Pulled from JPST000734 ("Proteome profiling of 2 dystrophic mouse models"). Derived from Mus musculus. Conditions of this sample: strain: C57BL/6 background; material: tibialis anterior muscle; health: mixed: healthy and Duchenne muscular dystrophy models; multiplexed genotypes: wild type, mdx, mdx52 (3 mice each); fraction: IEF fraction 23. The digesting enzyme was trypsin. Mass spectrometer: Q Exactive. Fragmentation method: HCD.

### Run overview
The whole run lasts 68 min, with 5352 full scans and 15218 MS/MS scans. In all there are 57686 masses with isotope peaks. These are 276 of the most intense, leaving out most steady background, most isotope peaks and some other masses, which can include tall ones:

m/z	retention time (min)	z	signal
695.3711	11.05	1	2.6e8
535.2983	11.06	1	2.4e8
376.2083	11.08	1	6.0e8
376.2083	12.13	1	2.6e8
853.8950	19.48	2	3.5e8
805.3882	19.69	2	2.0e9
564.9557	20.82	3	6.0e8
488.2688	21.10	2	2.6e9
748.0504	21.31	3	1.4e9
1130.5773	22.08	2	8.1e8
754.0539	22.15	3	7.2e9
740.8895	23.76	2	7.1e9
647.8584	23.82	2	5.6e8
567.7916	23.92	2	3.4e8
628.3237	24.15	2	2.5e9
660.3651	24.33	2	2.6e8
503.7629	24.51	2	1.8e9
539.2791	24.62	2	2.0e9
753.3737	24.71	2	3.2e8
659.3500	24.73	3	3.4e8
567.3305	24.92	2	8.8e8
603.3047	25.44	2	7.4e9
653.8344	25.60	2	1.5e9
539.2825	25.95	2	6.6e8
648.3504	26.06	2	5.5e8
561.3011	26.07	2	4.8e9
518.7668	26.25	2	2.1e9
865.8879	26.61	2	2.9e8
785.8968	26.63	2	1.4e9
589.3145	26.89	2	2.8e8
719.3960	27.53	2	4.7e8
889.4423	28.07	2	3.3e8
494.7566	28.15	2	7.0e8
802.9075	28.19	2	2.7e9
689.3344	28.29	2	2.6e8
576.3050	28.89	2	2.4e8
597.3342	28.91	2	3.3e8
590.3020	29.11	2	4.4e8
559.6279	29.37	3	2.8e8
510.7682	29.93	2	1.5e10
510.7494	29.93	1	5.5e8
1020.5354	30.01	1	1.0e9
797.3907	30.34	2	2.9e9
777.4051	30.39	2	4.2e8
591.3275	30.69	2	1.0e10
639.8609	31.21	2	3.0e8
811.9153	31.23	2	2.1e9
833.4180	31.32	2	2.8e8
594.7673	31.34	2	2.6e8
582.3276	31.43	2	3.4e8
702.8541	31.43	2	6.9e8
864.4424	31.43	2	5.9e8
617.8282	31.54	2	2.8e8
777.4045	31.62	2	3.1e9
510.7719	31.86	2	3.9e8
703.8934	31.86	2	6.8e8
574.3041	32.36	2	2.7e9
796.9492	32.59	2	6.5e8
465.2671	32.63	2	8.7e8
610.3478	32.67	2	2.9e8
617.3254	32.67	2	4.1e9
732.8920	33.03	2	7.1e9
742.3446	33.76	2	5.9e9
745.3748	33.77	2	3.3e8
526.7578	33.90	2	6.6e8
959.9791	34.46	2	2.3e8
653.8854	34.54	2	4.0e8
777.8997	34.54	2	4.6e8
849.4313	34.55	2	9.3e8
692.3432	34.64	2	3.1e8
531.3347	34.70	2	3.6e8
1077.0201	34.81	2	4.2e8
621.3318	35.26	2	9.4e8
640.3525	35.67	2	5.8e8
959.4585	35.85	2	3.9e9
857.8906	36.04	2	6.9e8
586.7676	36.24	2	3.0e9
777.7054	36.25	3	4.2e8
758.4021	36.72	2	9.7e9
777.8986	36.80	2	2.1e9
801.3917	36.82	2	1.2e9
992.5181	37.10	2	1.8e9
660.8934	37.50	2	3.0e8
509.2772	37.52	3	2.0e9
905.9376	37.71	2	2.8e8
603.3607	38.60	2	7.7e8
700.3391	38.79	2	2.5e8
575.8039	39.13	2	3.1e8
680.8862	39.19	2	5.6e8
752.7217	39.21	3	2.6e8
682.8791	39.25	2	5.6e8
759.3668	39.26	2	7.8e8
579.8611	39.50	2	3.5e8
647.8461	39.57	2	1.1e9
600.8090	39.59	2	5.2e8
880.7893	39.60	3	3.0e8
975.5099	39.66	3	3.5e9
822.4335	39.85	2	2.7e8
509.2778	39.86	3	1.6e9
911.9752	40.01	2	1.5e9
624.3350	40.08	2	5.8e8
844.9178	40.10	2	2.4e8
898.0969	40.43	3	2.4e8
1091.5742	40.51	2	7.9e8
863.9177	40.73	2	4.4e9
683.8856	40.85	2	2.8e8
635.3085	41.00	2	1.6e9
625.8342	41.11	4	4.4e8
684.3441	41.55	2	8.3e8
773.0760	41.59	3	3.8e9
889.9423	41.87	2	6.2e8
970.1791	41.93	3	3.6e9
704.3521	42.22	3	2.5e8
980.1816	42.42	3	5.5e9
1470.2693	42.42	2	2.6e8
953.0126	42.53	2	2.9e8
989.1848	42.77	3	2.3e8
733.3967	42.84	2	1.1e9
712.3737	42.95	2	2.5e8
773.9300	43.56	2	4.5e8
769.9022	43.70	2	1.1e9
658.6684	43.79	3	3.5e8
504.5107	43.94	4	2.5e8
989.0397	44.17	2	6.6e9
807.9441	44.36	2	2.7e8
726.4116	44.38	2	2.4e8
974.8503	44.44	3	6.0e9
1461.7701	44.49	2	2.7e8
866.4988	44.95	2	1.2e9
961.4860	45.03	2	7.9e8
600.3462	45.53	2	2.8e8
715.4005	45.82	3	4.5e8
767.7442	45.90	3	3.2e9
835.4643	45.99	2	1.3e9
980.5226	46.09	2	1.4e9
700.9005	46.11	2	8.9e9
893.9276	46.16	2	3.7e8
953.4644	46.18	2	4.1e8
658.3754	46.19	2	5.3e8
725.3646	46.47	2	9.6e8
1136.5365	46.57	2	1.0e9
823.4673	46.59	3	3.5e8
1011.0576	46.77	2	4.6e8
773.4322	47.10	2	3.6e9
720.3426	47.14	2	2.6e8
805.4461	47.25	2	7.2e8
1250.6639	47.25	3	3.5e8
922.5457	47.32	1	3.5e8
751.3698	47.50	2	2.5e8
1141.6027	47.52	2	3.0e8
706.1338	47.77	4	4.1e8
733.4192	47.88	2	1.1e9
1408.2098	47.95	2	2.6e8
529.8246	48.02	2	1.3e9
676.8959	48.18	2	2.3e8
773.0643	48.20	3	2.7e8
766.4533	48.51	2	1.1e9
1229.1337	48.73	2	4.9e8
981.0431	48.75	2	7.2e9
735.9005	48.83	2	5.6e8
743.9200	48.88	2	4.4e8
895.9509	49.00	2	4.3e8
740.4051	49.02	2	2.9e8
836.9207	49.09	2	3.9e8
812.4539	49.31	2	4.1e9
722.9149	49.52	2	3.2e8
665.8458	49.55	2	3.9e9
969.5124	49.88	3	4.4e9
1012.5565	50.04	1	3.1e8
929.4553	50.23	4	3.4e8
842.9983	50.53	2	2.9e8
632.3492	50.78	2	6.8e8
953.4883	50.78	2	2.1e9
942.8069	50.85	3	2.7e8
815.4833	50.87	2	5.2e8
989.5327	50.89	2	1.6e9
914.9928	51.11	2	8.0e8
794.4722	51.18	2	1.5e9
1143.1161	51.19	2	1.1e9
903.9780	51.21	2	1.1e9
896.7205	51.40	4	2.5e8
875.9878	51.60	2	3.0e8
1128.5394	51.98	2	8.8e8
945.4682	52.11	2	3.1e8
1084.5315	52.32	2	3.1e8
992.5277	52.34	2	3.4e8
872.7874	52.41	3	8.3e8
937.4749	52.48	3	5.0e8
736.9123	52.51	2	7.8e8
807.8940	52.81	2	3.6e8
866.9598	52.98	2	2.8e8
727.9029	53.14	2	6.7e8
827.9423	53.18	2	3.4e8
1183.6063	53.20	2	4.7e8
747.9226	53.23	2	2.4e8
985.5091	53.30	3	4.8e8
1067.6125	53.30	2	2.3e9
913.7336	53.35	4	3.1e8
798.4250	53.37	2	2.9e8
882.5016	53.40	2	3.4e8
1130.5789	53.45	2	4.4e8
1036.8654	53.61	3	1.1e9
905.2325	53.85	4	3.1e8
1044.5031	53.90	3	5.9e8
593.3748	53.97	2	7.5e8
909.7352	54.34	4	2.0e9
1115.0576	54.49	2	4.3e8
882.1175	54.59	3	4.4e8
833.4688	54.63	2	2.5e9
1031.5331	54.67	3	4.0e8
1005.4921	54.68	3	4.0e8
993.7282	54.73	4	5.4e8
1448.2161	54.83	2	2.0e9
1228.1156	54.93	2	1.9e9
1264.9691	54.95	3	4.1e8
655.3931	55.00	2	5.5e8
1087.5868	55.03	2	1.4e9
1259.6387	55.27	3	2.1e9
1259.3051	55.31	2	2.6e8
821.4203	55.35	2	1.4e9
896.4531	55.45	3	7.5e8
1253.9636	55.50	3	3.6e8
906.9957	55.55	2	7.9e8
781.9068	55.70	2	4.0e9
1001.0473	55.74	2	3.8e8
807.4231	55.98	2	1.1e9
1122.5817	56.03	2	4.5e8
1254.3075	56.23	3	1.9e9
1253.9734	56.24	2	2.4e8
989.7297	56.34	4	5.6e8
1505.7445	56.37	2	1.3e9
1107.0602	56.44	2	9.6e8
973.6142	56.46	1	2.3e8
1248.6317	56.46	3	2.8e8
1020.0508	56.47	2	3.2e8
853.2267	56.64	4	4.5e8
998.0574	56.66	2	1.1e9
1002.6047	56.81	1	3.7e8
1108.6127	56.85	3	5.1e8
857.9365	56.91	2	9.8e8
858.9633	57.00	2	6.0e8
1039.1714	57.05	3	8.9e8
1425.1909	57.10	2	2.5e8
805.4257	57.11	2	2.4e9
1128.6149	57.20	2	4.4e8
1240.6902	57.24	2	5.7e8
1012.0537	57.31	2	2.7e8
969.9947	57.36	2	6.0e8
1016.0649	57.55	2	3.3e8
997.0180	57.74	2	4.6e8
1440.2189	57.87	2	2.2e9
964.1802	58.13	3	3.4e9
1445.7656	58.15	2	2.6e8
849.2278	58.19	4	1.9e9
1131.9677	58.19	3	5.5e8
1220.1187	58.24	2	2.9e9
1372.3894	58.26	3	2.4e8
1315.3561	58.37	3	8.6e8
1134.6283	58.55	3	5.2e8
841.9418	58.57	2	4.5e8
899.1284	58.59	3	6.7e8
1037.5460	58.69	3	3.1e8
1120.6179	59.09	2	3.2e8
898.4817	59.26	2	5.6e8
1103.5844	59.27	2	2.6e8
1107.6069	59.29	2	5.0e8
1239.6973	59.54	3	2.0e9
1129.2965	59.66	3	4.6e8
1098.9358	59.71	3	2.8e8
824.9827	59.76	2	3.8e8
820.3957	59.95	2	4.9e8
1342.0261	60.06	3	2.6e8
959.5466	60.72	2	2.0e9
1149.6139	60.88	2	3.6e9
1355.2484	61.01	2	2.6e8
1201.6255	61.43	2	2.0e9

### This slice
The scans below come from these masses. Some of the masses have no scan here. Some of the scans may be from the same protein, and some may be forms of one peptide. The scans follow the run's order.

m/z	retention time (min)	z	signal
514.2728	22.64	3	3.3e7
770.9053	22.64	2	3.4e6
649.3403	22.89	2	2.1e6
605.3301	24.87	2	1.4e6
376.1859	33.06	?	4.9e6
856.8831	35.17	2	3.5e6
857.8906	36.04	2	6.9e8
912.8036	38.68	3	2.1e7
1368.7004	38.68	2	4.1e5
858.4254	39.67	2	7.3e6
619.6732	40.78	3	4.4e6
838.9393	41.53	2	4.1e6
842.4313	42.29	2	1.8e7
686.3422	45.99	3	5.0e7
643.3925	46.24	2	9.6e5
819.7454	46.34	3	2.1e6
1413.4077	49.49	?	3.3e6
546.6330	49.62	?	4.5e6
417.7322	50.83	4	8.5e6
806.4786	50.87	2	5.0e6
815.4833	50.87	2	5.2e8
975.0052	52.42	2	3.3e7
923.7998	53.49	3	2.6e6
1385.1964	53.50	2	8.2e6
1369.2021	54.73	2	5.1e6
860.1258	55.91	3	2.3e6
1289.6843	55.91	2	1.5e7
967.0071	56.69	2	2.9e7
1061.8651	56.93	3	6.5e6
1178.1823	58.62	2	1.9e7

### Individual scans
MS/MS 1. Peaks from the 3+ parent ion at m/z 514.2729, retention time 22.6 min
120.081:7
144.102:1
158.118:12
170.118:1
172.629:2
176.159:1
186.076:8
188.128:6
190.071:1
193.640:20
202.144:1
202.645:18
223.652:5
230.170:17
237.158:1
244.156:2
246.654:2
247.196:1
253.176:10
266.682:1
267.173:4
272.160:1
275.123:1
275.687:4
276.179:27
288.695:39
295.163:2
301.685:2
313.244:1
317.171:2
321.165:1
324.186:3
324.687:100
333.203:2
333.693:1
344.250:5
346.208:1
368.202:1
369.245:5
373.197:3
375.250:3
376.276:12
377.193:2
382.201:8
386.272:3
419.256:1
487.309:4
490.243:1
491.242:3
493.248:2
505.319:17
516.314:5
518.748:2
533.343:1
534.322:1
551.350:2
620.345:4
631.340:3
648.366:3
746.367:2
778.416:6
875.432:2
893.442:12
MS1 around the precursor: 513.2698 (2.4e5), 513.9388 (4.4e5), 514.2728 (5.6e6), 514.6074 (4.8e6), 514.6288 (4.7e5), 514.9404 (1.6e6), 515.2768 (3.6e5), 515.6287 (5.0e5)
Interpretation: (tmt)-RFN(deam)DGTDEK(tmt), near certain
Source protein: ATP synthase F(1) complex subunit alpha, mitochondrial (Atp5f1a, Q03265)
Identified fragments:
120.081	imm. F
193.640	b1++
230.170	cleaved tag
244.156	y2-H2O++
267.173	b2++
324.687	b3++
373.197	b4-H2O++
376.276	y1
382.201	b4++
386.272	b1
487.309	y2-H2O
505.319	y2
516.314	b2-NH3
518.748	b7++
533.343	b2
620.345	y3
631.340	b3-NH3
648.366	b3
746.367	b4-NH3
778.416	y5
875.432	y6-H2O
893.442	y6

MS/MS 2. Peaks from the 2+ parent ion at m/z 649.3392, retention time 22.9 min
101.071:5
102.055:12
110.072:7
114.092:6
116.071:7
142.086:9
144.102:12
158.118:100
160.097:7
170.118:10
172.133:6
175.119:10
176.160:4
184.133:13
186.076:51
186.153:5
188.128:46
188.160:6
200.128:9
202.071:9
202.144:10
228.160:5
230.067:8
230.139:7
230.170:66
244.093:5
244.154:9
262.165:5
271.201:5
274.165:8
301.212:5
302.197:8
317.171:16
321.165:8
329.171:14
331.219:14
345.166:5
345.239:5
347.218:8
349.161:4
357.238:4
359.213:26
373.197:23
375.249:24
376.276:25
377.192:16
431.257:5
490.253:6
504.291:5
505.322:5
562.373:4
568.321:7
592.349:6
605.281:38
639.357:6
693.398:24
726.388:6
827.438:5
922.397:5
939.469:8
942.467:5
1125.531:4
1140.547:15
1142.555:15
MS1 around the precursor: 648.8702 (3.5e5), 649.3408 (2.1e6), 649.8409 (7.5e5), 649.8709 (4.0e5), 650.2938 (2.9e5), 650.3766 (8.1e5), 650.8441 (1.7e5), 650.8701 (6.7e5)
Interpretation: (tmt)-EMDTSEK(tmt), near certain
Source protein: Protein phosphatase 1 regulatory subunit 12B (Ppp1r12b, Q8BG95)
Identified fragments:
102.055	imm. E
230.170	cleaved tag
331.219	a1
359.213	b1
376.276	y1
490.253	b2
505.322	y2
592.349	y3
605.281	b3
693.398	y4
922.397	b6
939.469	y6

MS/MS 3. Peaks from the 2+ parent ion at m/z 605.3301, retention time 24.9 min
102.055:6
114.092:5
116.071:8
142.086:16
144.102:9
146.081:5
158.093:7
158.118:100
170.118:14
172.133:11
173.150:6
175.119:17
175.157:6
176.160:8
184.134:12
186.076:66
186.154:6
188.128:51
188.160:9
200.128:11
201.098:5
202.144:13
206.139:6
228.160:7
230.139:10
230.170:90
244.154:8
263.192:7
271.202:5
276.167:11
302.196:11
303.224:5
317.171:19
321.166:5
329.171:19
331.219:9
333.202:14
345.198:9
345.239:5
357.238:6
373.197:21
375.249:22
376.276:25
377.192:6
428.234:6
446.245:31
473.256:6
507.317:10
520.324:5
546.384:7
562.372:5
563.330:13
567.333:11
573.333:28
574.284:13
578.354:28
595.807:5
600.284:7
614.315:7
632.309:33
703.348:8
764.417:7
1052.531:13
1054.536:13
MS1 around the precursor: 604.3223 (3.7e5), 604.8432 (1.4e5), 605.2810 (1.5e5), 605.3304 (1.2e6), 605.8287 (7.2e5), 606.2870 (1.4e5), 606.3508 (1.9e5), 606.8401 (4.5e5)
Interpretation: (tmt)-TDADAMK(tmt), near certain
Source protein: ATP synthase F(1) complex subunit alpha, mitochondrial (Atp5f1a, Q03265)
Identified fragments:
230.170	cleaved tag
303.224	a1
331.219	b1
376.276	y1
428.234	b2-H2O
446.245	b2
507.317	y2
578.354	y3
632.309	b4
703.348	b5
764.417	y5

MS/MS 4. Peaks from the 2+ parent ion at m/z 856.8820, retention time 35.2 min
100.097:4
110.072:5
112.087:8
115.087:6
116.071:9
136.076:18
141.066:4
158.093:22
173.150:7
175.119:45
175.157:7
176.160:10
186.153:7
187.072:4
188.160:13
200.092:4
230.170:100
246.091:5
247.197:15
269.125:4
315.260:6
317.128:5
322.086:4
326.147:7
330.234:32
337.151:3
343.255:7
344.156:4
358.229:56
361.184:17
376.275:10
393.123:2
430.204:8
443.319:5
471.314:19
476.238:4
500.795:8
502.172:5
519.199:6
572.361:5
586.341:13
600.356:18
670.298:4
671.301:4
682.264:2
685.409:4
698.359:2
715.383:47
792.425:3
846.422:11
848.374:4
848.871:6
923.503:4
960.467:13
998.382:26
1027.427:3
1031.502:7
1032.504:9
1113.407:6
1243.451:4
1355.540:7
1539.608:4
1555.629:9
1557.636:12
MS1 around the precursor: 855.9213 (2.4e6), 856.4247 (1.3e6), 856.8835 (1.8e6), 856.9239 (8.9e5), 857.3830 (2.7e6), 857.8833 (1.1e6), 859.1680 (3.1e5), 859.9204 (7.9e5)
Interpretation: unassigned

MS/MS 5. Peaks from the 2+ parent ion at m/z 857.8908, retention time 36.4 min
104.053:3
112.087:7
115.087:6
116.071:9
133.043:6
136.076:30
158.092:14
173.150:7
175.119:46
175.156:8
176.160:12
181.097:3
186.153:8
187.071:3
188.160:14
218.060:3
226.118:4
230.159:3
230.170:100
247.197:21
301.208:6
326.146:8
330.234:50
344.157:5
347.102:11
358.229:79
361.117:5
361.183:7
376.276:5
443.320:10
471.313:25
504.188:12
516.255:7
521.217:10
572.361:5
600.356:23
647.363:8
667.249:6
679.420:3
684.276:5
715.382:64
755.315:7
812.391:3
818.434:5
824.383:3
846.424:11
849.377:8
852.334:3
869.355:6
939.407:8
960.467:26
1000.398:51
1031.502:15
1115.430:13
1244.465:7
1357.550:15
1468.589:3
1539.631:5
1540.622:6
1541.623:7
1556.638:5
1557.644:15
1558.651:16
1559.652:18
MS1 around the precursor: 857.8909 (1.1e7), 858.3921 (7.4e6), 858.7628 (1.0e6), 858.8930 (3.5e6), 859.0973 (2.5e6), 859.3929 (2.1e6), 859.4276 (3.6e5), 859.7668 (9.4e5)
Interpretation: (tmt)-QLEDMNAYC(cam)GER, near certain
Source protein: Myosin-binding protein C, slow-type (Mybpc1, Q6P6L5)
Identified fragments:
104.053	imm. M
112.087	imm. R-NH3
133.043	imm. C(cam)
136.076	imm. Y
158.092	y1-NH3
175.119	y1
187.071	internal GE
218.060	internal C(cam)G
230.170	cleaved tag
330.234	a1
344.157	y3-NH3
347.102	internal C(cam)GE
358.229	b1
361.117	internal DMN
361.183	y3
443.320	a2
471.313	b2
504.188	y4-NH3
521.217	y4
572.361	a3
600.356	b3
667.249	y5-NH3
684.276	y5
715.382	b4
755.315	y6
818.434	a5
846.424	b5
849.377	prec-NH3++
852.334	y7-NH3
869.355	y7
960.467	b6
1000.398	y8
1031.502	b7
1115.430	y9
1244.465	y10
1357.550	y11

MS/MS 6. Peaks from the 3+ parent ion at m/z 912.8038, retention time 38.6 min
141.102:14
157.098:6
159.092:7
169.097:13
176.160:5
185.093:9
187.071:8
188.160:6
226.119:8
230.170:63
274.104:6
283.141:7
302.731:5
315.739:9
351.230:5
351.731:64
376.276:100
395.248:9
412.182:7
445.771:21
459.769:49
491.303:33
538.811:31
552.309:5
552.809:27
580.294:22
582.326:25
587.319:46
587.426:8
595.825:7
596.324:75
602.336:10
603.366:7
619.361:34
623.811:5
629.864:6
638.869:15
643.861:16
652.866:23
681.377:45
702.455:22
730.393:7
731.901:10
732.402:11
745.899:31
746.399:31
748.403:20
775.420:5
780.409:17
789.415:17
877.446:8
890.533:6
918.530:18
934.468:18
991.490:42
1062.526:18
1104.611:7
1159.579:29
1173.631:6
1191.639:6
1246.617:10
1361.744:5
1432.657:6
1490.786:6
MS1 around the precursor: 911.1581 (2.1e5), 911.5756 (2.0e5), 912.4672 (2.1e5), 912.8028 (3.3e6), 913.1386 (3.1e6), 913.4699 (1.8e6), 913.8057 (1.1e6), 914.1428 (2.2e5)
Interpretation: (tmt)-K(tmt)DSEWSLGESPAGGEEQDK(tmt), near certain
Source protein: a variant or close relative of Myosin-binding protein C, slow-type (Mybpc1, Q6P6L5)
Identified fragments:
141.102	internal PA-CO
157.098	internal SP-CO
159.092	imm. W
169.097	internal PA
185.093	internal SP
187.071	internal GE
226.119	internal PAG
230.170	cleaved tag
274.104	internal GES
283.141	internal PAGG
351.731	b2++
376.276	y1
395.248	b3++
412.182	internal PAGGE
459.769	b4++
491.303	y2
552.809	b5++
580.294	y9++
587.319	b6-H2O++
587.426	b1
596.324	b6++
602.336	y3-NH3
619.361	y3
623.811	y10++
643.861	b7-H2O++
652.866	b7++
681.377	b8++
702.455	b2
730.393	y4-H2O
745.899	b9++
746.399	b9++ isotope
748.403	y4
780.409	b10-H2O++
789.415	b10++
877.446	y5
890.533	a4
918.530	b4
934.468	y6
991.490	y7
1062.526	y8
1104.611	b5
1159.579	y9
1173.631	b6-H2O
1191.639	b6
1246.617	y10
1361.744	b8
1490.786	b9

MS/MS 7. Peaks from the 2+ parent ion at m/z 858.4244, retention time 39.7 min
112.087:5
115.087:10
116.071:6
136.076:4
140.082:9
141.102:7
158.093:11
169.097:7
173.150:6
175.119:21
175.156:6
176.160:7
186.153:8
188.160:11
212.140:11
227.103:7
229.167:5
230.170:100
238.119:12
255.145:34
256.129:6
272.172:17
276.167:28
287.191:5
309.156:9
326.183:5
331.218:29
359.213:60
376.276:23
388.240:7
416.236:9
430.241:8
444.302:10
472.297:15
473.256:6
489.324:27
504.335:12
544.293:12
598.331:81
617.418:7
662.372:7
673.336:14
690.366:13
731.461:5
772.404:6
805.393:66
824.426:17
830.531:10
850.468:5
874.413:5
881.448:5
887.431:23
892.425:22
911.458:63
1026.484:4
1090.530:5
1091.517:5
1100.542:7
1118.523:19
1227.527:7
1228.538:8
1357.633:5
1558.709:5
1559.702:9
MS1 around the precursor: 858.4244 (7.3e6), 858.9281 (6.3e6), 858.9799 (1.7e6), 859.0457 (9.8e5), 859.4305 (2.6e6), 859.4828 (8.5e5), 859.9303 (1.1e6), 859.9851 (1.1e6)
Interpretation: (tmt)-ELW(diox)DSPEPASAPR, very likely
Source protein: FH1/FH2 domain-containing protein 1 (Fhod1, Q6P9Q4)
Identified fragments:
112.087	imm. R-NH3
141.102	internal PA-CO
158.093	y1-NH3
169.097	internal PA
175.119	y1
227.103	internal PE
230.170	cleaved tag
238.119	internal PAS-H2O
255.145	y2-NH3
256.129	internal PAS
272.172	y2
326.183	y3-NH3
331.218	a1
359.213	b1
430.241	y4
444.302	a2
472.297	b2
598.331	y6
662.372	a3
690.366	b3
805.393	b4
824.426	y8
874.413	b5-H2O
892.425	b5
911.458	y9
1026.484	y10
1090.530	a7
1118.523	b7
1227.527	y11-NH3
1228.538	y11-NH3 isotope
1357.633	y12

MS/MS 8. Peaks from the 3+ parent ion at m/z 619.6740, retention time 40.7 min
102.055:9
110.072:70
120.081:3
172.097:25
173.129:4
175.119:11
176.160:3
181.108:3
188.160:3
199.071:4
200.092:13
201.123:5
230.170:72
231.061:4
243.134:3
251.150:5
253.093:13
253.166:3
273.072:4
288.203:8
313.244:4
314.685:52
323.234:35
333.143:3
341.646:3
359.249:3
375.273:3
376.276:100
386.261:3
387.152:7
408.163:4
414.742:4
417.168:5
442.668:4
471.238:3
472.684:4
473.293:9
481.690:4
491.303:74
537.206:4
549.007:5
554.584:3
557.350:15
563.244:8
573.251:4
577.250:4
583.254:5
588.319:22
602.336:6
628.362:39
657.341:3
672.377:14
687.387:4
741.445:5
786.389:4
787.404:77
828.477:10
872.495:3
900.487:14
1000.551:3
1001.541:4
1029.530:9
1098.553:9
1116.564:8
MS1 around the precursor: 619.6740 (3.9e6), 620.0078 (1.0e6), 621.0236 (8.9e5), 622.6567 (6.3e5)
Interpretation: (tmt)-VK(succ)DDIESLHDK(tmt), very likely
Source protein: Cytoplasmic dynein 1 heavy chain 1 (Dync1h1, Q9JHU4)
Identified fragments:
102.055	imm. E
110.072	imm. H
173.129	internal SL-CO
201.123	internal SL
230.170	cleaved tag
231.061	internal DD
243.134	internal IE
251.150	internal LH
253.093	internal HD
314.685	y3++
359.249	y1-NH3
376.276	y1
414.742	y5++
473.293	y2-H2O
491.303	y2
557.350	b2
628.362	y3
672.377	b3
741.445	y4
787.404	b4
828.477	y5
872.495	a5
900.487	b5
1001.541	a6
1029.530	b6
1098.553	b7-H2O
1116.564	b7

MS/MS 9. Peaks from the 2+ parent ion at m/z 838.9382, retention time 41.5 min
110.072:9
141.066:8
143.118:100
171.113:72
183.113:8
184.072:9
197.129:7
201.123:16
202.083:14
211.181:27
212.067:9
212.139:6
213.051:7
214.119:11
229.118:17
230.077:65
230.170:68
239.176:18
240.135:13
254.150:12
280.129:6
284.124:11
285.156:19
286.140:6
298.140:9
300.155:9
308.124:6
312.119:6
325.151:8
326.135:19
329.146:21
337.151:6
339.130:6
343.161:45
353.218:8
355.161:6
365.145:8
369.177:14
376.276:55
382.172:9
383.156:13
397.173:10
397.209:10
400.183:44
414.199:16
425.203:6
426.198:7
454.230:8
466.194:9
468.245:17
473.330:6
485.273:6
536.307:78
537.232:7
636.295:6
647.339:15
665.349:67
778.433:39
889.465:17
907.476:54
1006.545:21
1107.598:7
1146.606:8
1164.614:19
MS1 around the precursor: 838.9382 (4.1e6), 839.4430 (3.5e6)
Interpretation: AVNDLGTVEIEC(cam)K(tmt), near certain
Source protein: Myosin-binding protein C, slow-type (Mybpc1, Q6P6L5)
Identified fragments:
143.118	a2
171.113	b2
183.113	internal TV-H2O
201.123	internal TV
202.083	internal ND-CO
214.119	internal VN
229.118	internal DL
230.077	internal ND
230.170	cleaved tag
285.156	b3
286.140	internal DLG
329.146	internal VND
343.161	internal NDL
376.276	y1
382.172	b4-H2O
383.156	b4-NH3
400.183	b4
536.307	y2
647.339	y3-H2O
665.349	y3
778.433	y4
889.465	y5-H2O
907.476	y5
1006.545	y6
1107.598	y7
1146.606	y8-H2O
1164.614	y8

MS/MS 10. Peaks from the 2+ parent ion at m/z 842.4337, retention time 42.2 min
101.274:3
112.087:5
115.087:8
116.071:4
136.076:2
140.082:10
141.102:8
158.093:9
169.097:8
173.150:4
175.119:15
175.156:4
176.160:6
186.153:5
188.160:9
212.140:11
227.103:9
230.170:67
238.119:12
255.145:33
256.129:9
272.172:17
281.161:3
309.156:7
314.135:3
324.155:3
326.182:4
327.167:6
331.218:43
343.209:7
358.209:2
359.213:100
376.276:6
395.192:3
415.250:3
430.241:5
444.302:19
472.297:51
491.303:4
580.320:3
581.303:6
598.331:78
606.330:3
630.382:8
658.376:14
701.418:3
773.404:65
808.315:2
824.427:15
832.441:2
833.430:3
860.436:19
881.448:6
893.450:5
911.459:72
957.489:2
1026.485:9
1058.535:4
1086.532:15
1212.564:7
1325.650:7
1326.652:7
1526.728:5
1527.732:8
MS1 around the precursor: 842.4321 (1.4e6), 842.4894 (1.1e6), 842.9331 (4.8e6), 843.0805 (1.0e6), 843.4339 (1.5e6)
Relative to scan 7, the neutral mass is about 31.98 Da lighter. Recurring here: that scan's b2, y1, y2, y4, y6, y8, y9 and y10. Moved by the same mass: scan 7's b3 to 658.376, b4 to 773.404, b5 to 860.436, b7 to 1086.532, y12 to 1325.650.
Interpretation: (tmt)-ELWDSPEPASAPR, near certain
Source protein: FH1/FH2 domain-containing protein 1 (Fhod1, Q6P9Q4)
Identified fragments:
112.087	imm. R-NH3
141.102	internal PA-CO
158.093	y1-NH3
169.097	internal PA
175.119	y1
227.103	internal PE
230.170	cleaved tag
238.119	internal PAS-H2O
255.145	y2-NH3
256.129	internal PAS
272.172	y2
314.135	internal SPE
324.155	internal PEP
326.182	y3-NH3
327.167	internal PASA
331.218	a1
343.209	y3
359.213	b1
395.192	internal PEPA
430.241	y4
444.302	a2
472.297	b2
580.320	y6-H2O
581.303	y6-NH3
598.331	y6
630.382	a3
658.376	b3
773.404	b4
824.427	y8
832.441	a5
833.430	prec-H2O++
860.436	b5
893.450	y9-H2O
911.459	y9
957.489	b6
1026.485	y10
1058.535	a7
1086.532	b7
1212.564	y11
1325.650	y12
1326.652	y12 isotope

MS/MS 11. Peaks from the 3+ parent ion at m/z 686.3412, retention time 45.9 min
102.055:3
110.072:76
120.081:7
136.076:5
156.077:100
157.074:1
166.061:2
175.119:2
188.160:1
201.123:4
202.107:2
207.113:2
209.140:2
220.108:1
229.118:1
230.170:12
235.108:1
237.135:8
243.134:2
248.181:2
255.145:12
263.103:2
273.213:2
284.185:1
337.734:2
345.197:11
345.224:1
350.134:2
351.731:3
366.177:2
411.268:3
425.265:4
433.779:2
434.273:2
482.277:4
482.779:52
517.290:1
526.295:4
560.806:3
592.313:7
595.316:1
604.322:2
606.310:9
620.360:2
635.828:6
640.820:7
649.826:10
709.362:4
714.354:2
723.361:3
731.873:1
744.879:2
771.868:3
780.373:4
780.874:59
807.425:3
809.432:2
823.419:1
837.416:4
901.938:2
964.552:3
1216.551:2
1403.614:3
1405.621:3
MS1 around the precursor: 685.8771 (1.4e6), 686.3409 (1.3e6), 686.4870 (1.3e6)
Interpretation: (tmt)-DK(tmt)FDSC(cam)SFDLEVH, near certain
Source protein: Myosin-binding protein C, slow-type (Mybpc1, Q6P6L5)
Identified fragments:
102.055	imm. E
110.072	imm. H
120.081	imm. F
156.077	y1
201.123	internal DL-CO
207.113	internal SF-CO
229.118	internal DL
230.170	cleaved tag
235.108	internal SF
237.135	y2-H2O
243.134	internal LE
255.145	y2
263.103	internal FD
345.197	b1
350.134	internal FDS
351.731	b2++
366.177	y3-H2O
425.265	b3++
482.779	b4++
517.290	b5-H2O++
526.295	b5++
606.310	b6++
620.360	internal K(tmt)FD
640.820	b7-H2O++
649.826	b7++
714.354	b8-H2O++
723.361	b8++
771.868	b9-H2O++
780.874	b9++
837.416	b10++
901.938	b11++
964.552	b4

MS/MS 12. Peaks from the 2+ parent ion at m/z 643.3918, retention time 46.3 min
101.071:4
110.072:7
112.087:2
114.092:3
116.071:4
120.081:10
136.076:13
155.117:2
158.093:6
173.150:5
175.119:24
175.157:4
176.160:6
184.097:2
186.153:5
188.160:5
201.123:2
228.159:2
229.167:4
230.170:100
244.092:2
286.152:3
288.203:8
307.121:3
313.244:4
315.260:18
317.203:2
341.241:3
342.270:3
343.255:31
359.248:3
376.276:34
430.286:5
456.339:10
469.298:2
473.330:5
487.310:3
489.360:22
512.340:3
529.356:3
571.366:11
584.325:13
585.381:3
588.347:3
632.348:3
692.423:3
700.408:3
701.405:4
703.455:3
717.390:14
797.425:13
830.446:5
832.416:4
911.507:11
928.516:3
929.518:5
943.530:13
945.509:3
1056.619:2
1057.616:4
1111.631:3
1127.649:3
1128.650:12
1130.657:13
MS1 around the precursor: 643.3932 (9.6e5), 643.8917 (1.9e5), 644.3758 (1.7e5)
Interpretation: (tmt)-ILEDD(-h2o)LK(tmt), very likely
Source protein: ATP-binding cassette sub-family E member 1 (Abce1, P61222)
Identified fragments:
230.170	cleaved tag
315.260	a1
343.255	b1
359.248	y1-NH3
376.276	y1
456.339	b2
489.360	y2
585.381	b3
700.408	b4
701.405	y4
797.425	b5
830.446	y5
943.530	y6

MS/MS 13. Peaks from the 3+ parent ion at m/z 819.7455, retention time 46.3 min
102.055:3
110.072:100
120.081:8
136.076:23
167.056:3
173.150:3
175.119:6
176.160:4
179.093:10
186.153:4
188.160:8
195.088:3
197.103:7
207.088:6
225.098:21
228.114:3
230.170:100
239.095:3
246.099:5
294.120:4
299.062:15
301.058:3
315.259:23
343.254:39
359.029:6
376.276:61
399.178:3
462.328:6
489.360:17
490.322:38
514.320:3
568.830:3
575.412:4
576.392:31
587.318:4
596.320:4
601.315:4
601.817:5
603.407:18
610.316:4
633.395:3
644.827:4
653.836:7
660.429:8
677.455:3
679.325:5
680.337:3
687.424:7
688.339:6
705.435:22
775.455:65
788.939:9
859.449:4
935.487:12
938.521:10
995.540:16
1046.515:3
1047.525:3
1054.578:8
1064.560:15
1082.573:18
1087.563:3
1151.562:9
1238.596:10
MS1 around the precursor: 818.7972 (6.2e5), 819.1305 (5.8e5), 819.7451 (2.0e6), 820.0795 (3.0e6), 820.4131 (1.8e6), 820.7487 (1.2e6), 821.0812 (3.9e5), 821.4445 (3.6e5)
Interpretation: (tmt)-IFLGDYGSHSSEDDESIK(tmt), near certain
Source protein: Cholesterol transporter ABCA5 (Abca5, Q8K448)
Identified fragments:
102.055	imm. E
110.072	imm. H
120.081	imm. F
136.076	imm. Y
197.103	internal SH-CO
207.088	internal SH-H2O
225.098	internal SH
230.170	cleaved tag
315.259	a1
343.254	b1
376.276	y1
462.328	a2
489.360	y2
490.322	b2
575.412	a3
576.392	y3
601.315	b9-H2O++
601.817	b9-H2O++ isotope
603.407	b3
610.316	b9++
644.827	b10-H2O++
653.836	b10++
660.429	b4
679.325	y10-H2O++
687.424	y4-H2O
705.435	y4
775.455	b5
935.487	y6
938.521	b6
995.540	b7
1046.515	y7-H2O
1047.525	y7-H2O isotope
1054.578	a8
1064.560	b8-H2O
1082.573	b8
1151.562	y8
1238.596	y9

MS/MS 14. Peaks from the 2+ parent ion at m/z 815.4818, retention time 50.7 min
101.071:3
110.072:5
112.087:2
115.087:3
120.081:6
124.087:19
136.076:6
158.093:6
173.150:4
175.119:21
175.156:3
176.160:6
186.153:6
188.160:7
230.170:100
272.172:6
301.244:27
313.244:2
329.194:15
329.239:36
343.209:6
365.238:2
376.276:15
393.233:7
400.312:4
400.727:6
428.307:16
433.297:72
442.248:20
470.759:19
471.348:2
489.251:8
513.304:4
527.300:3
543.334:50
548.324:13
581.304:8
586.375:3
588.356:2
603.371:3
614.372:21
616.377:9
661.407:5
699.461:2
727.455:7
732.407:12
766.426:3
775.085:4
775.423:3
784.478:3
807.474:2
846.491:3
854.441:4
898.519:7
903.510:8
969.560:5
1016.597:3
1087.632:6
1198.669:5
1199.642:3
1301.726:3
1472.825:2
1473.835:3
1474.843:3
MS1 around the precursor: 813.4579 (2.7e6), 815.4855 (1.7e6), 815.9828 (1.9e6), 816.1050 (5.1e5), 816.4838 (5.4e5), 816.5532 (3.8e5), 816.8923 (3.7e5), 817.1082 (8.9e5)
Interpretation: (tmt)-VVDALGNAIDGK(tmt), near certain
Source protein: ATP synthase F(1) complex subunit alpha, mitochondrial (Atp5f1a, Q03265)
Identified fragments:
230.170	cleaved tag
301.244	a1
329.239	b1
376.276	y1
400.312	a2
428.307	b2
433.297	y2
543.334	b3
548.324	y3
586.375	a4
614.372	b4
661.407	y4
699.461	a5
727.455	b5
784.478	b6
846.491	y6
898.519	b7
903.510	y7
969.560	b8
1016.597	y8
1087.632	y9
1301.726	y11

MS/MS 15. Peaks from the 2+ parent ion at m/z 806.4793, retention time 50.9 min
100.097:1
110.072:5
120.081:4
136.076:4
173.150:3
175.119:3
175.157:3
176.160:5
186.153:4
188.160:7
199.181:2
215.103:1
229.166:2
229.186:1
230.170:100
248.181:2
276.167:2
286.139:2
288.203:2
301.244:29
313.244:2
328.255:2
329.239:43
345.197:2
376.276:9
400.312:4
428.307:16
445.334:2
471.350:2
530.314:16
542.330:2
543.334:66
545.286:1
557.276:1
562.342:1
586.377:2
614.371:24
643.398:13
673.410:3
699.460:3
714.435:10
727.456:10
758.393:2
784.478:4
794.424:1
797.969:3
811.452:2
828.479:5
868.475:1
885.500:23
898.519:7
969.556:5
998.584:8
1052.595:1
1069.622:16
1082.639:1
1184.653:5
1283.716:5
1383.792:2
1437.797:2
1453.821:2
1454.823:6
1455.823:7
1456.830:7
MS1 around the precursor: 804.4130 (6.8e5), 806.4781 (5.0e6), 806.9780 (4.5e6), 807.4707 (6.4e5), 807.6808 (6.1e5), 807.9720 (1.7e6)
Compared with scan 14, this peptide measures about 18.01 Da lighter. The peaks in common include that scan's b2, b3, b4, b5, b6, b7, b8 and y1. Shifted by that mass: scan 14's y3 to 530.314, y4 to 643.398, y6 to 828.479, y7 to 885.500, y8 to 998.584.
Interpretation: (tmt)-VVDALGNAID(-h2o)GK(tmt), very likely
Source protein: ATP synthase F(1) complex subunit alpha, mitochondrial (Atp5f1a, Q03265)
Identified fragments:
215.103	internal VD
230.170	cleaved tag
286.139	internal VDA
301.244	a1
329.239	b1
376.276	y1
400.312	a2
428.307	b2
530.314	y3
543.334	b3
586.377	a4
614.371	b4
643.398	y4
699.460	a5
714.435	y5
727.456	b5
784.478	b6
797.969	prec-NH3++
811.452	y6-NH3
828.479	y6
868.475	y7-NH3
885.500	y7
898.519	b7
969.556	b8
998.584	y8
1052.595	y9-NH3
1069.622	y9
1082.639	b9
1184.653	y10
1283.716	y11

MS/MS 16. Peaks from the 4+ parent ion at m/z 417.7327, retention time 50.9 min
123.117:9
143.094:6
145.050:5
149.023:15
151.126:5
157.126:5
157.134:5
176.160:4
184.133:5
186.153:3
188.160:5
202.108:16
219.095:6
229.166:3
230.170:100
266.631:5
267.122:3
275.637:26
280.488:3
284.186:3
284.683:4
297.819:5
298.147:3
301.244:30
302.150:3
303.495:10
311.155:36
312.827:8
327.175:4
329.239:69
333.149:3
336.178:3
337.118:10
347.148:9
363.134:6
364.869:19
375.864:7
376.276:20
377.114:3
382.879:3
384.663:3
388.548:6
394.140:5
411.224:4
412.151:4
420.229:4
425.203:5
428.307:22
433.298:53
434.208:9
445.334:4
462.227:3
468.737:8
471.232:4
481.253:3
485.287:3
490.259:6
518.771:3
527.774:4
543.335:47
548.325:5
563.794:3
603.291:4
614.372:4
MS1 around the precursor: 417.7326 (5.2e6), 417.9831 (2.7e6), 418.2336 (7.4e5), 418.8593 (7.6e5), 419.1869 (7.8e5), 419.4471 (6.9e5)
Compared with scan 14, this peptide measures about 37.95 Da heavier. Shared peaks include scan 14's b1, b2, b3, b4, y1 and y2.
Interpretation: (tmt)-VVDALGNAIDGK(tmt), carrying a calcium ion in place of two protons (+37.947 Da) at an undetermined site, very likely
Source protein: ATP synthase F(1) complex subunit alpha, mitochondrial (Atp5f1a, Q03265)
Identified fragments:
230.170	cleaved tag
301.244	a1
329.239	b1
376.276	y1
428.307	b2
433.298	y2
434.208	y6-NH3++
462.227	y7-H2O++
471.232	y7++
518.771	y8-H2O++
527.774	y8++
543.335	b3
614.372	b4

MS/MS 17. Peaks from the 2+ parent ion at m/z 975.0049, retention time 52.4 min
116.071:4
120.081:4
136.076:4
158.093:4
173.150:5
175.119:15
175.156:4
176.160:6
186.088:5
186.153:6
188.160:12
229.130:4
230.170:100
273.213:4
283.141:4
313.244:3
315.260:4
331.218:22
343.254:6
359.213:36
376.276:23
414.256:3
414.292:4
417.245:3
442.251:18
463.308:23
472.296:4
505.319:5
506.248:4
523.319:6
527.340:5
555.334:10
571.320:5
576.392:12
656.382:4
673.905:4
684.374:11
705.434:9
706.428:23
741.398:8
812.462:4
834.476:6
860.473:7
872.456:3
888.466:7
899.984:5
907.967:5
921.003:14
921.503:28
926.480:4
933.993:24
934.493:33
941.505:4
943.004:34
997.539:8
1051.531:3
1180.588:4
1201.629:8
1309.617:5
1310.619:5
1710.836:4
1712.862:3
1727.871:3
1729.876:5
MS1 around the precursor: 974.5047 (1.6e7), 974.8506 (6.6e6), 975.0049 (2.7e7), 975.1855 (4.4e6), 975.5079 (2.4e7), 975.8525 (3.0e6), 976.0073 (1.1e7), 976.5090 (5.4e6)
Interpretation: (tmt)-EM(ox)LEGFYEEISK(tmt), near certain
Source protein: FH1/FH2 domain-containing protein 1 (Fhod1, Q6P9Q4)
Identified fragments:
120.081	imm. F
136.076	imm. Y
230.170	cleaved tag
331.218	a1
359.213	b1
376.276	y1
442.251	b2-CH4SO
463.308	y2
506.248	b2
555.334	b3-CH4SO
576.392	y3
684.374	b4-CH4SO
705.434	y4
741.398	b5-CH4SO
834.476	y5
888.466	b6-CH4SO
943.004	prec-CH4SO++
997.539	y6
1051.531	b7-CH4SO
1201.629	y8
1309.617	b9-CH4SO
1310.619	b9-CH4SO isotope

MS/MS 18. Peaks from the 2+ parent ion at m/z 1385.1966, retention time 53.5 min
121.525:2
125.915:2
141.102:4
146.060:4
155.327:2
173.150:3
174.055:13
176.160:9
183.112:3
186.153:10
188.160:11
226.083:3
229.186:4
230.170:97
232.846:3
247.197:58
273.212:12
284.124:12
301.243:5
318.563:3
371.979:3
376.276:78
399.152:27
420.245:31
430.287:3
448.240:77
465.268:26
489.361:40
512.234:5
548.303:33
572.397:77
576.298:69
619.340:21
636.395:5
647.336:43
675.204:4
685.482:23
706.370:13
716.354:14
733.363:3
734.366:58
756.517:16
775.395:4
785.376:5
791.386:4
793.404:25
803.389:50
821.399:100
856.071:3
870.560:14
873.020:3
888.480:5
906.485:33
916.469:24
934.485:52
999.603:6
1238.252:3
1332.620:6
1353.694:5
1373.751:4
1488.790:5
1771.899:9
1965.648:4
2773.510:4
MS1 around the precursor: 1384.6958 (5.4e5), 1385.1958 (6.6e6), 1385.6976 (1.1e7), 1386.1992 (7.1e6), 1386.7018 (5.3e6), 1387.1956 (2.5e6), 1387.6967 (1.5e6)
Interpretation: (tmt)-W(diox)QASSLPADDLC(cam)TENAIM(ox)LK(tmt), very likely
Source protein: Cytoplasmic dynein 1 heavy chain 1 (Dync1h1, Q9JHU4)
Identified fragments:
230.170	cleaved tag
284.124	internal PAD
376.276	y1
399.152	internal PADD
420.245	a1
448.240	b1
489.361	y2
512.234	internal PADDL
548.303	a2
572.397	y3-CH4SO
576.298	b2
619.340	a3
636.395	y3
647.336	b3
685.482	y4-CH4SO
706.370	a4
716.354	b4-H2O
734.366	b4
756.517	y5-CH4SO
793.404	a5
803.389	b5-H2O
821.399	b5
870.560	y6-CH4SO
906.485	a6
916.469	b6-H2O
934.485	b6
999.603	y7-CH4SO
1332.620	b10
1488.790	y11-CH4SO

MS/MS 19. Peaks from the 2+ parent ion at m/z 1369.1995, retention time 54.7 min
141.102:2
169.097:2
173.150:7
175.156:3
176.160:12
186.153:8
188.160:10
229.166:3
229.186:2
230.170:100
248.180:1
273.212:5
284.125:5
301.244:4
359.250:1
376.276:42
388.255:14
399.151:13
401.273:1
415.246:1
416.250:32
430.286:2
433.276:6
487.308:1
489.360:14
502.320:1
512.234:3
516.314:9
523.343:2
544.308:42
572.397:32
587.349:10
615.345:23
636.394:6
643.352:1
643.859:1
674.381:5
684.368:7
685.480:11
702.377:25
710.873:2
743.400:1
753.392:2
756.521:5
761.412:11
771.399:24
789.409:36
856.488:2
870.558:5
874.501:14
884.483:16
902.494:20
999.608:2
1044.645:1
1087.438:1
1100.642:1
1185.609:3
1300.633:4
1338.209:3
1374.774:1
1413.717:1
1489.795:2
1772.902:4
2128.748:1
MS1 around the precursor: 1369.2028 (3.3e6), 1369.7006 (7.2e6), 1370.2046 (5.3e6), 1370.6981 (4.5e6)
Against scan 18, the neutral mass is about 31.99 Da lighter. Recurring here: that scan's y1, y2 and y3. Shifted by that mass: scan 18's b1 to 416.250, b2 to 544.308, b3 to 615.345, b4 to 702.377, b5 to 789.409.
Interpretation: (tmt)-WQASSLPADDLC(cam)TENAIM(ox)LK(tmt), near certain
Source protein: Cytoplasmic dynein 1 heavy chain 1 (Dync1h1, Q9JHU4)
Identified fragments:
141.102	internal PA-CO
169.097	internal PA
230.170	cleaved tag
284.125	internal PAD
359.250	y1-NH3
376.276	y1
388.255	a1
399.151	internal PADD
416.250	b1
489.360	y2
512.234	internal PADDL
516.314	a2
544.308	b2
572.397	y3-CH4SO
587.349	a3
615.345	b3
636.394	y3
674.381	a4
684.368	b4-H2O
685.480	y4-CH4SO
702.377	b4
710.873	y10-NH3++
756.521	y5-CH4SO
761.412	a5
771.399	b5-H2O
789.409	b5
870.558	y6-CH4SO
874.501	a6
884.483	b6-H2O
902.494	b6
999.608	y7-CH4SO
1185.609	b9
1300.633	b10
1413.717	b11

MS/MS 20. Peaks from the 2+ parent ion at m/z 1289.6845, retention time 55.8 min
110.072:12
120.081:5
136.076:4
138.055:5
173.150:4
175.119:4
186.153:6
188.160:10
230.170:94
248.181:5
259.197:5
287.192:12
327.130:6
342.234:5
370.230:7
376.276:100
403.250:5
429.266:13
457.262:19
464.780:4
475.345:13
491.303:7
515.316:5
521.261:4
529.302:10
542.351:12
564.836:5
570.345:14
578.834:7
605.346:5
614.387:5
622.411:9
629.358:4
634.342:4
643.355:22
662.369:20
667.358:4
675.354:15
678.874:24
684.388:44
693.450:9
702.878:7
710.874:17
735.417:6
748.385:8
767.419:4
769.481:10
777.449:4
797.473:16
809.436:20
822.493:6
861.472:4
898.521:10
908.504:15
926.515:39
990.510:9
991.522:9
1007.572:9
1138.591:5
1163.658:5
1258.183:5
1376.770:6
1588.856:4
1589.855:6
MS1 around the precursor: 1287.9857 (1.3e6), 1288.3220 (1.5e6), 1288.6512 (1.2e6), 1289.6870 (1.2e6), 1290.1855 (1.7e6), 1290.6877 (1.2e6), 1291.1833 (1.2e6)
Interpretation: (tmt)-GM(ox)SLNLEPDNVGVVVFGNDK(tmt), near certain
Source protein: ATP synthase F(1) complex subunit alpha, mitochondrial (Atp5f1a, Q03265)
Identified fragments:
120.081	imm. F
230.170	cleaved tag
259.197	a1
287.192	b1
327.130	internal PDN
370.230	b2-CH4SO
376.276	y1
457.262	b3-CH4SO
491.303	y2
521.261	b3
570.345	b4-CH4SO
605.346	y3
634.342	b4
662.369	y4
684.388	b5-CH4SO
748.385	b5
797.473	b6-CH4SO
809.436	y5
861.472	b6
908.504	y6
926.515	b7-CH4SO
990.510	b7
991.522	b7 isotope
1007.572	y7
1138.591	b9-CH4SO
1163.658	y9
1376.770	y11
1588.856	y13
1589.855	y13 isotope

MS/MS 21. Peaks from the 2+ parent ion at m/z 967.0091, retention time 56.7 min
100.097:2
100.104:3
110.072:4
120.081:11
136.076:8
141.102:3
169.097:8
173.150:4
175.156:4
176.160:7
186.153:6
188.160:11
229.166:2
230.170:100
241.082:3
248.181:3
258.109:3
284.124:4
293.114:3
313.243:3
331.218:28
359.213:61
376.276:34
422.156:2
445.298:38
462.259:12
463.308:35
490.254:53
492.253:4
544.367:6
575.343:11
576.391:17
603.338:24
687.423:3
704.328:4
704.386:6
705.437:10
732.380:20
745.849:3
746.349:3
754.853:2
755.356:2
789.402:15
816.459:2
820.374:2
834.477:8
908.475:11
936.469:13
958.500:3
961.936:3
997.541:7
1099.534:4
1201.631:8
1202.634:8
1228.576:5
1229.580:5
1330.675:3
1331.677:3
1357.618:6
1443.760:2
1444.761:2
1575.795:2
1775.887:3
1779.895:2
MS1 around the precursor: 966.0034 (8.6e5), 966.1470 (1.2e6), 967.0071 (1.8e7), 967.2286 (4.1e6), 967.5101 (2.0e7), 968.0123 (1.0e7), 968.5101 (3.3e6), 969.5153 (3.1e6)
Relative to scan 17, this peptide measures about 15.99 Da lighter. Recurring here: scan 17's b1, y1, y2, y3, y4, y5, y6 and y8. Moved by the same mass: that scan's b2 to 490.254.
Interpretation: (tmt)-EMLEGFYEEISK(tmt), near certain
Source protein: FH1/FH2 domain-containing protein 1 (Fhod1, Q6P9Q4)
Identified fragments:
120.081	imm. F
136.076	imm. Y
230.170	cleaved tag
293.114	internal YE
331.218	a1
359.213	b1
376.276	y1
422.156	internal YEE
445.298	y2-H2O
462.259	a2
463.308	y2
490.254	b2
575.343	a3
576.391	y3
603.338	b3
687.423	y4-H2O
704.386	a4
705.437	y4
732.380	b4
789.402	b5
816.459	y5-H2O
834.477	y5
908.475	a6
936.469	b6
958.500	prec-NH3++
997.541	y6
1099.534	b7
1201.631	y8
1202.634	y8 isotope
1228.576	b8
1229.580	b8 isotope
1330.675	y9
1331.677	y9 isotope
1357.618	b9
1443.760	y10
1444.761	y10 isotope

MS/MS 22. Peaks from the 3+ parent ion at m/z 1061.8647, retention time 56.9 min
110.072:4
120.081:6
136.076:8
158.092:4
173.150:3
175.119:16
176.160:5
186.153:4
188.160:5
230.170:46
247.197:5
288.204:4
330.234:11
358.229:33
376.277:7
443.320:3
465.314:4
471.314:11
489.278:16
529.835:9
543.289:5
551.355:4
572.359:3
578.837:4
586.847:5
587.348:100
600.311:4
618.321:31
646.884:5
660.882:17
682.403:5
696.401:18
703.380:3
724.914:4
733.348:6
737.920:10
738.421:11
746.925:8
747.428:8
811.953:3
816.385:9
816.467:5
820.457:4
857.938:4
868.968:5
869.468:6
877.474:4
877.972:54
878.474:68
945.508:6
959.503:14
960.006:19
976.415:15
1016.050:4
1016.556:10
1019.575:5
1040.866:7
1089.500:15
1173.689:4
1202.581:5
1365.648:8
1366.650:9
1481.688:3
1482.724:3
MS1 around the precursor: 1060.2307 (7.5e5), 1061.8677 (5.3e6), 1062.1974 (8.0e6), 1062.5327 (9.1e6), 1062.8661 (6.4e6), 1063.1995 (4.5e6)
Interpretation: (tmt)-QITK(tmt)EDFATFDYILC(cam)M(ox)DESNLR, near certain
Source protein: Low molecular weight phosphotyrosine protein phosphatase (Acp1, Q9D358)
Identified fragments:
120.081	imm. F
136.076	imm. Y
158.092	y1-NH3
175.119	y1
230.170	cleaved tag
288.204	y2
330.234	a1
358.229	b1
443.320	a2
465.314	b4++
471.314	b2
489.278	y4
529.835	b5++
572.359	b3
578.837	b6-NH3++
587.348	b6++
600.311	y5-H2O
618.321	y5
660.882	b7++
696.401	b8++
703.380	internal TK(tmt)ED
733.348	y6
737.920	b9-H2O++
738.421	b9-H2O++ isotope
746.925	b9++
747.428	b9++ isotope
811.953	b10-NH3++
816.385	y7-CH4SO
820.457	b10++
868.968	b11-H2O++
869.468	b11-H2O++ isotope
877.972	b11++
878.474	b11++ isotope
959.503	b12++
960.006	b12++ isotope
976.415	y8-CH4SO
1016.050	b13++
1016.556	b13++ isotope
1089.500	y9-CH4SO
1173.689	b6
1202.581	y10-CH4SO
1365.648	y11-CH4SO
1366.650	y11-CH4SO isotope

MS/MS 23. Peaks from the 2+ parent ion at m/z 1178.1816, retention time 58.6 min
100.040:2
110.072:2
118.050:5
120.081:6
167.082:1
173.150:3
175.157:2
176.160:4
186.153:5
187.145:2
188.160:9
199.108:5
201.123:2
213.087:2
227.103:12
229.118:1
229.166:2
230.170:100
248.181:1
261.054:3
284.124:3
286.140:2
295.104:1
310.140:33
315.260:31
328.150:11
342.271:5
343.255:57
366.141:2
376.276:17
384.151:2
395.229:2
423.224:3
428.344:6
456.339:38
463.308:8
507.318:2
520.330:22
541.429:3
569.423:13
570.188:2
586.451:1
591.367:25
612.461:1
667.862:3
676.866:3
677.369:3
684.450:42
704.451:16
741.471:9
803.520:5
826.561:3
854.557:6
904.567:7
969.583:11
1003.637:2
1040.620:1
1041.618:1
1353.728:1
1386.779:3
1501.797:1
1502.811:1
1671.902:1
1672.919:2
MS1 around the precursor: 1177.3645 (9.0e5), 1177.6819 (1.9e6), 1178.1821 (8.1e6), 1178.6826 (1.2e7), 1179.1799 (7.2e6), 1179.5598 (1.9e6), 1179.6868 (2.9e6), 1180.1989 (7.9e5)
Interpretation: (tmt)-IILDGLDAD(-h2o)NTVTVIAGSK(tmt), likely; alternatively (tmt)-IILDGLDADNT(-h2o)VTVIAGSK(tmt), long shot
The site of the modification is ambiguous.
Source protein: Myosin-binding protein C, slow-type (Mybpc1, Q6P6L5)
Identified fragments (top candidate):
201.123	internal TV
229.118	internal LD
230.170	cleaved tag
286.140	internal LDG
315.260	a1
343.255	b1
376.276	y1
384.151	internal AD(-h2o)NT
428.344	a2
456.339	b2
463.308	y2
520.330	y3
541.429	a3
569.423	b3
591.367	y4
684.450	b4
704.451	y5
741.471	b5
803.520	y6
826.561	a6
854.557	b6
904.567	y7
969.583	b7
1003.637	y8
1040.620	b8
1041.618	b8 isotope
1386.779	y12
1501.797	y13
1502.811	y13 isotope
1671.902	y15
1672.919	y15 isotope

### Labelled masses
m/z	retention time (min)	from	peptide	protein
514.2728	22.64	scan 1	(tmt)-RFN(deam)DGTDEK(tmt)	Atp5f1a
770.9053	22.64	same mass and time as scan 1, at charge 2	(tmt)-RFN(deam)DGTDEK(tmt)	Atp5f1a
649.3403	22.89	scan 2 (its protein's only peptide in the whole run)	(tmt)-EMDTSEK(tmt)	Ppp1r12b (rests on one peptide)
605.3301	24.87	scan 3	(tmt)-TDADAMK(tmt)	Atp5f1a
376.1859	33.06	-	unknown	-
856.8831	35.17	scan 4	unknown	-
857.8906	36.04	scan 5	(tmt)-QLEDMNAYC(cam)GER	Mybpc1
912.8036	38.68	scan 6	(tmt)-K(tmt)DSEWSLGESPAGGEEQDK(tmt)	a variant or close relative of Mybpc1
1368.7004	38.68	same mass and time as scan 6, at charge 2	(tmt)-K(tmt)DSEWSLGESPAGGEEQDK(tmt)	a variant or close relative of Mybpc1
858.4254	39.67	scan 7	(tmt)-ELW(diox)DSPEPASAPR	Fhod1
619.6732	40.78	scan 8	(tmt)-VK(succ)DDIESLHDK(tmt)	Dync1h1
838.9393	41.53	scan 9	AVNDLGTVEIEC(cam)K(tmt)	Mybpc1
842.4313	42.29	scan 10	(tmt)-ELWDSPEPASAPR	Fhod1
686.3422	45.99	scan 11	(tmt)-DK(tmt)FDSC(cam)SFDLEVH	Mybpc1
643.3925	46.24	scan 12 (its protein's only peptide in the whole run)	(tmt)-ILEDD(-h2o)LK(tmt)	Abce1 (rests on one peptide)
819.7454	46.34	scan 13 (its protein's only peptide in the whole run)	(tmt)-IFLGDYGSHSSEDDESIK(tmt)	Abca5 (rests on one peptide)
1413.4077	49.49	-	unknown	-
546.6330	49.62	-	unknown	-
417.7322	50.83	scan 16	(tmt)-VVDALGNAIDGK(tmt) + a calcium ion in place of two protons (+37.947 Da) (site open)	Atp5f1a
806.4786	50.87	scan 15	(tmt)-VVDALGNAID(-h2o)GK(tmt)	Atp5f1a
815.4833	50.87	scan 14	(tmt)-VVDALGNAIDGK(tmt)	Atp5f1a
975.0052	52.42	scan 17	(tmt)-EM(ox)LEGFYEEISK(tmt)	Fhod1
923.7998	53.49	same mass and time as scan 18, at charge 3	(tmt)-W(diox)QASSLPADDLC(cam)TENAIM(ox)LK(tmt)	Dync1h1
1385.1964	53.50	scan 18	(tmt)-W(diox)QASSLPADDLC(cam)TENAIM(ox)LK(tmt)	Dync1h1
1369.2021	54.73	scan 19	(tmt)-WQASSLPADDLC(cam)TENAIM(ox)LK(tmt)	Dync1h1
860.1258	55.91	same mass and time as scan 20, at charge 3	(tmt)-GM(ox)SLNLEPDNVGVVVFGNDK(tmt)	Atp5f1a
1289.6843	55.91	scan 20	(tmt)-GM(ox)SLNLEPDNVGVVVFGNDK(tmt)	Atp5f1a
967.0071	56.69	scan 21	(tmt)-EMLEGFYEEISK(tmt)	Fhod1
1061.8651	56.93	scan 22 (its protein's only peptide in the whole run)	(tmt)-QITK(tmt)EDFATFDYILC(cam)M(ox)DESNLR	Acp1 (rests on one peptide)
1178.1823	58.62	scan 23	(tmt)-IILDGLDAD(-h2o)NTVTVIAGSK(tmt) (site uncertain)	Mybpc1

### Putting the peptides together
- Scans 1, 3, 14, 15, 16 and 20: 4 peptides of ATP synthase F(1) complex subunit alpha, mitochondrial (Atp5f1a, Q03265). These scans cover residues 104-123, 150-161, 231-239 and 264-270 of its 553 residues.
- Scans 5, 6, 9, 11 and 23: 5 peptides of Myosin-binding protein C, slow-type (Mybpc1, Q6P6L5) or of its close relatives.
- Scans 7, 10, 17 and 21: 2 peptides of FH1/FH2 domain-containing protein 1 (Fhod1, Q6P9Q4). These scans cover residues 93-104 and 486-498 of its 1197 residues.
- Scans 8, 18 and 19: 2 peptides of Cytoplasmic dynein 1 heavy chain 1 (Dync1h1, Q9JHU4). These scans cover residues 610-620 and 3560-3579 of its 4644 residues.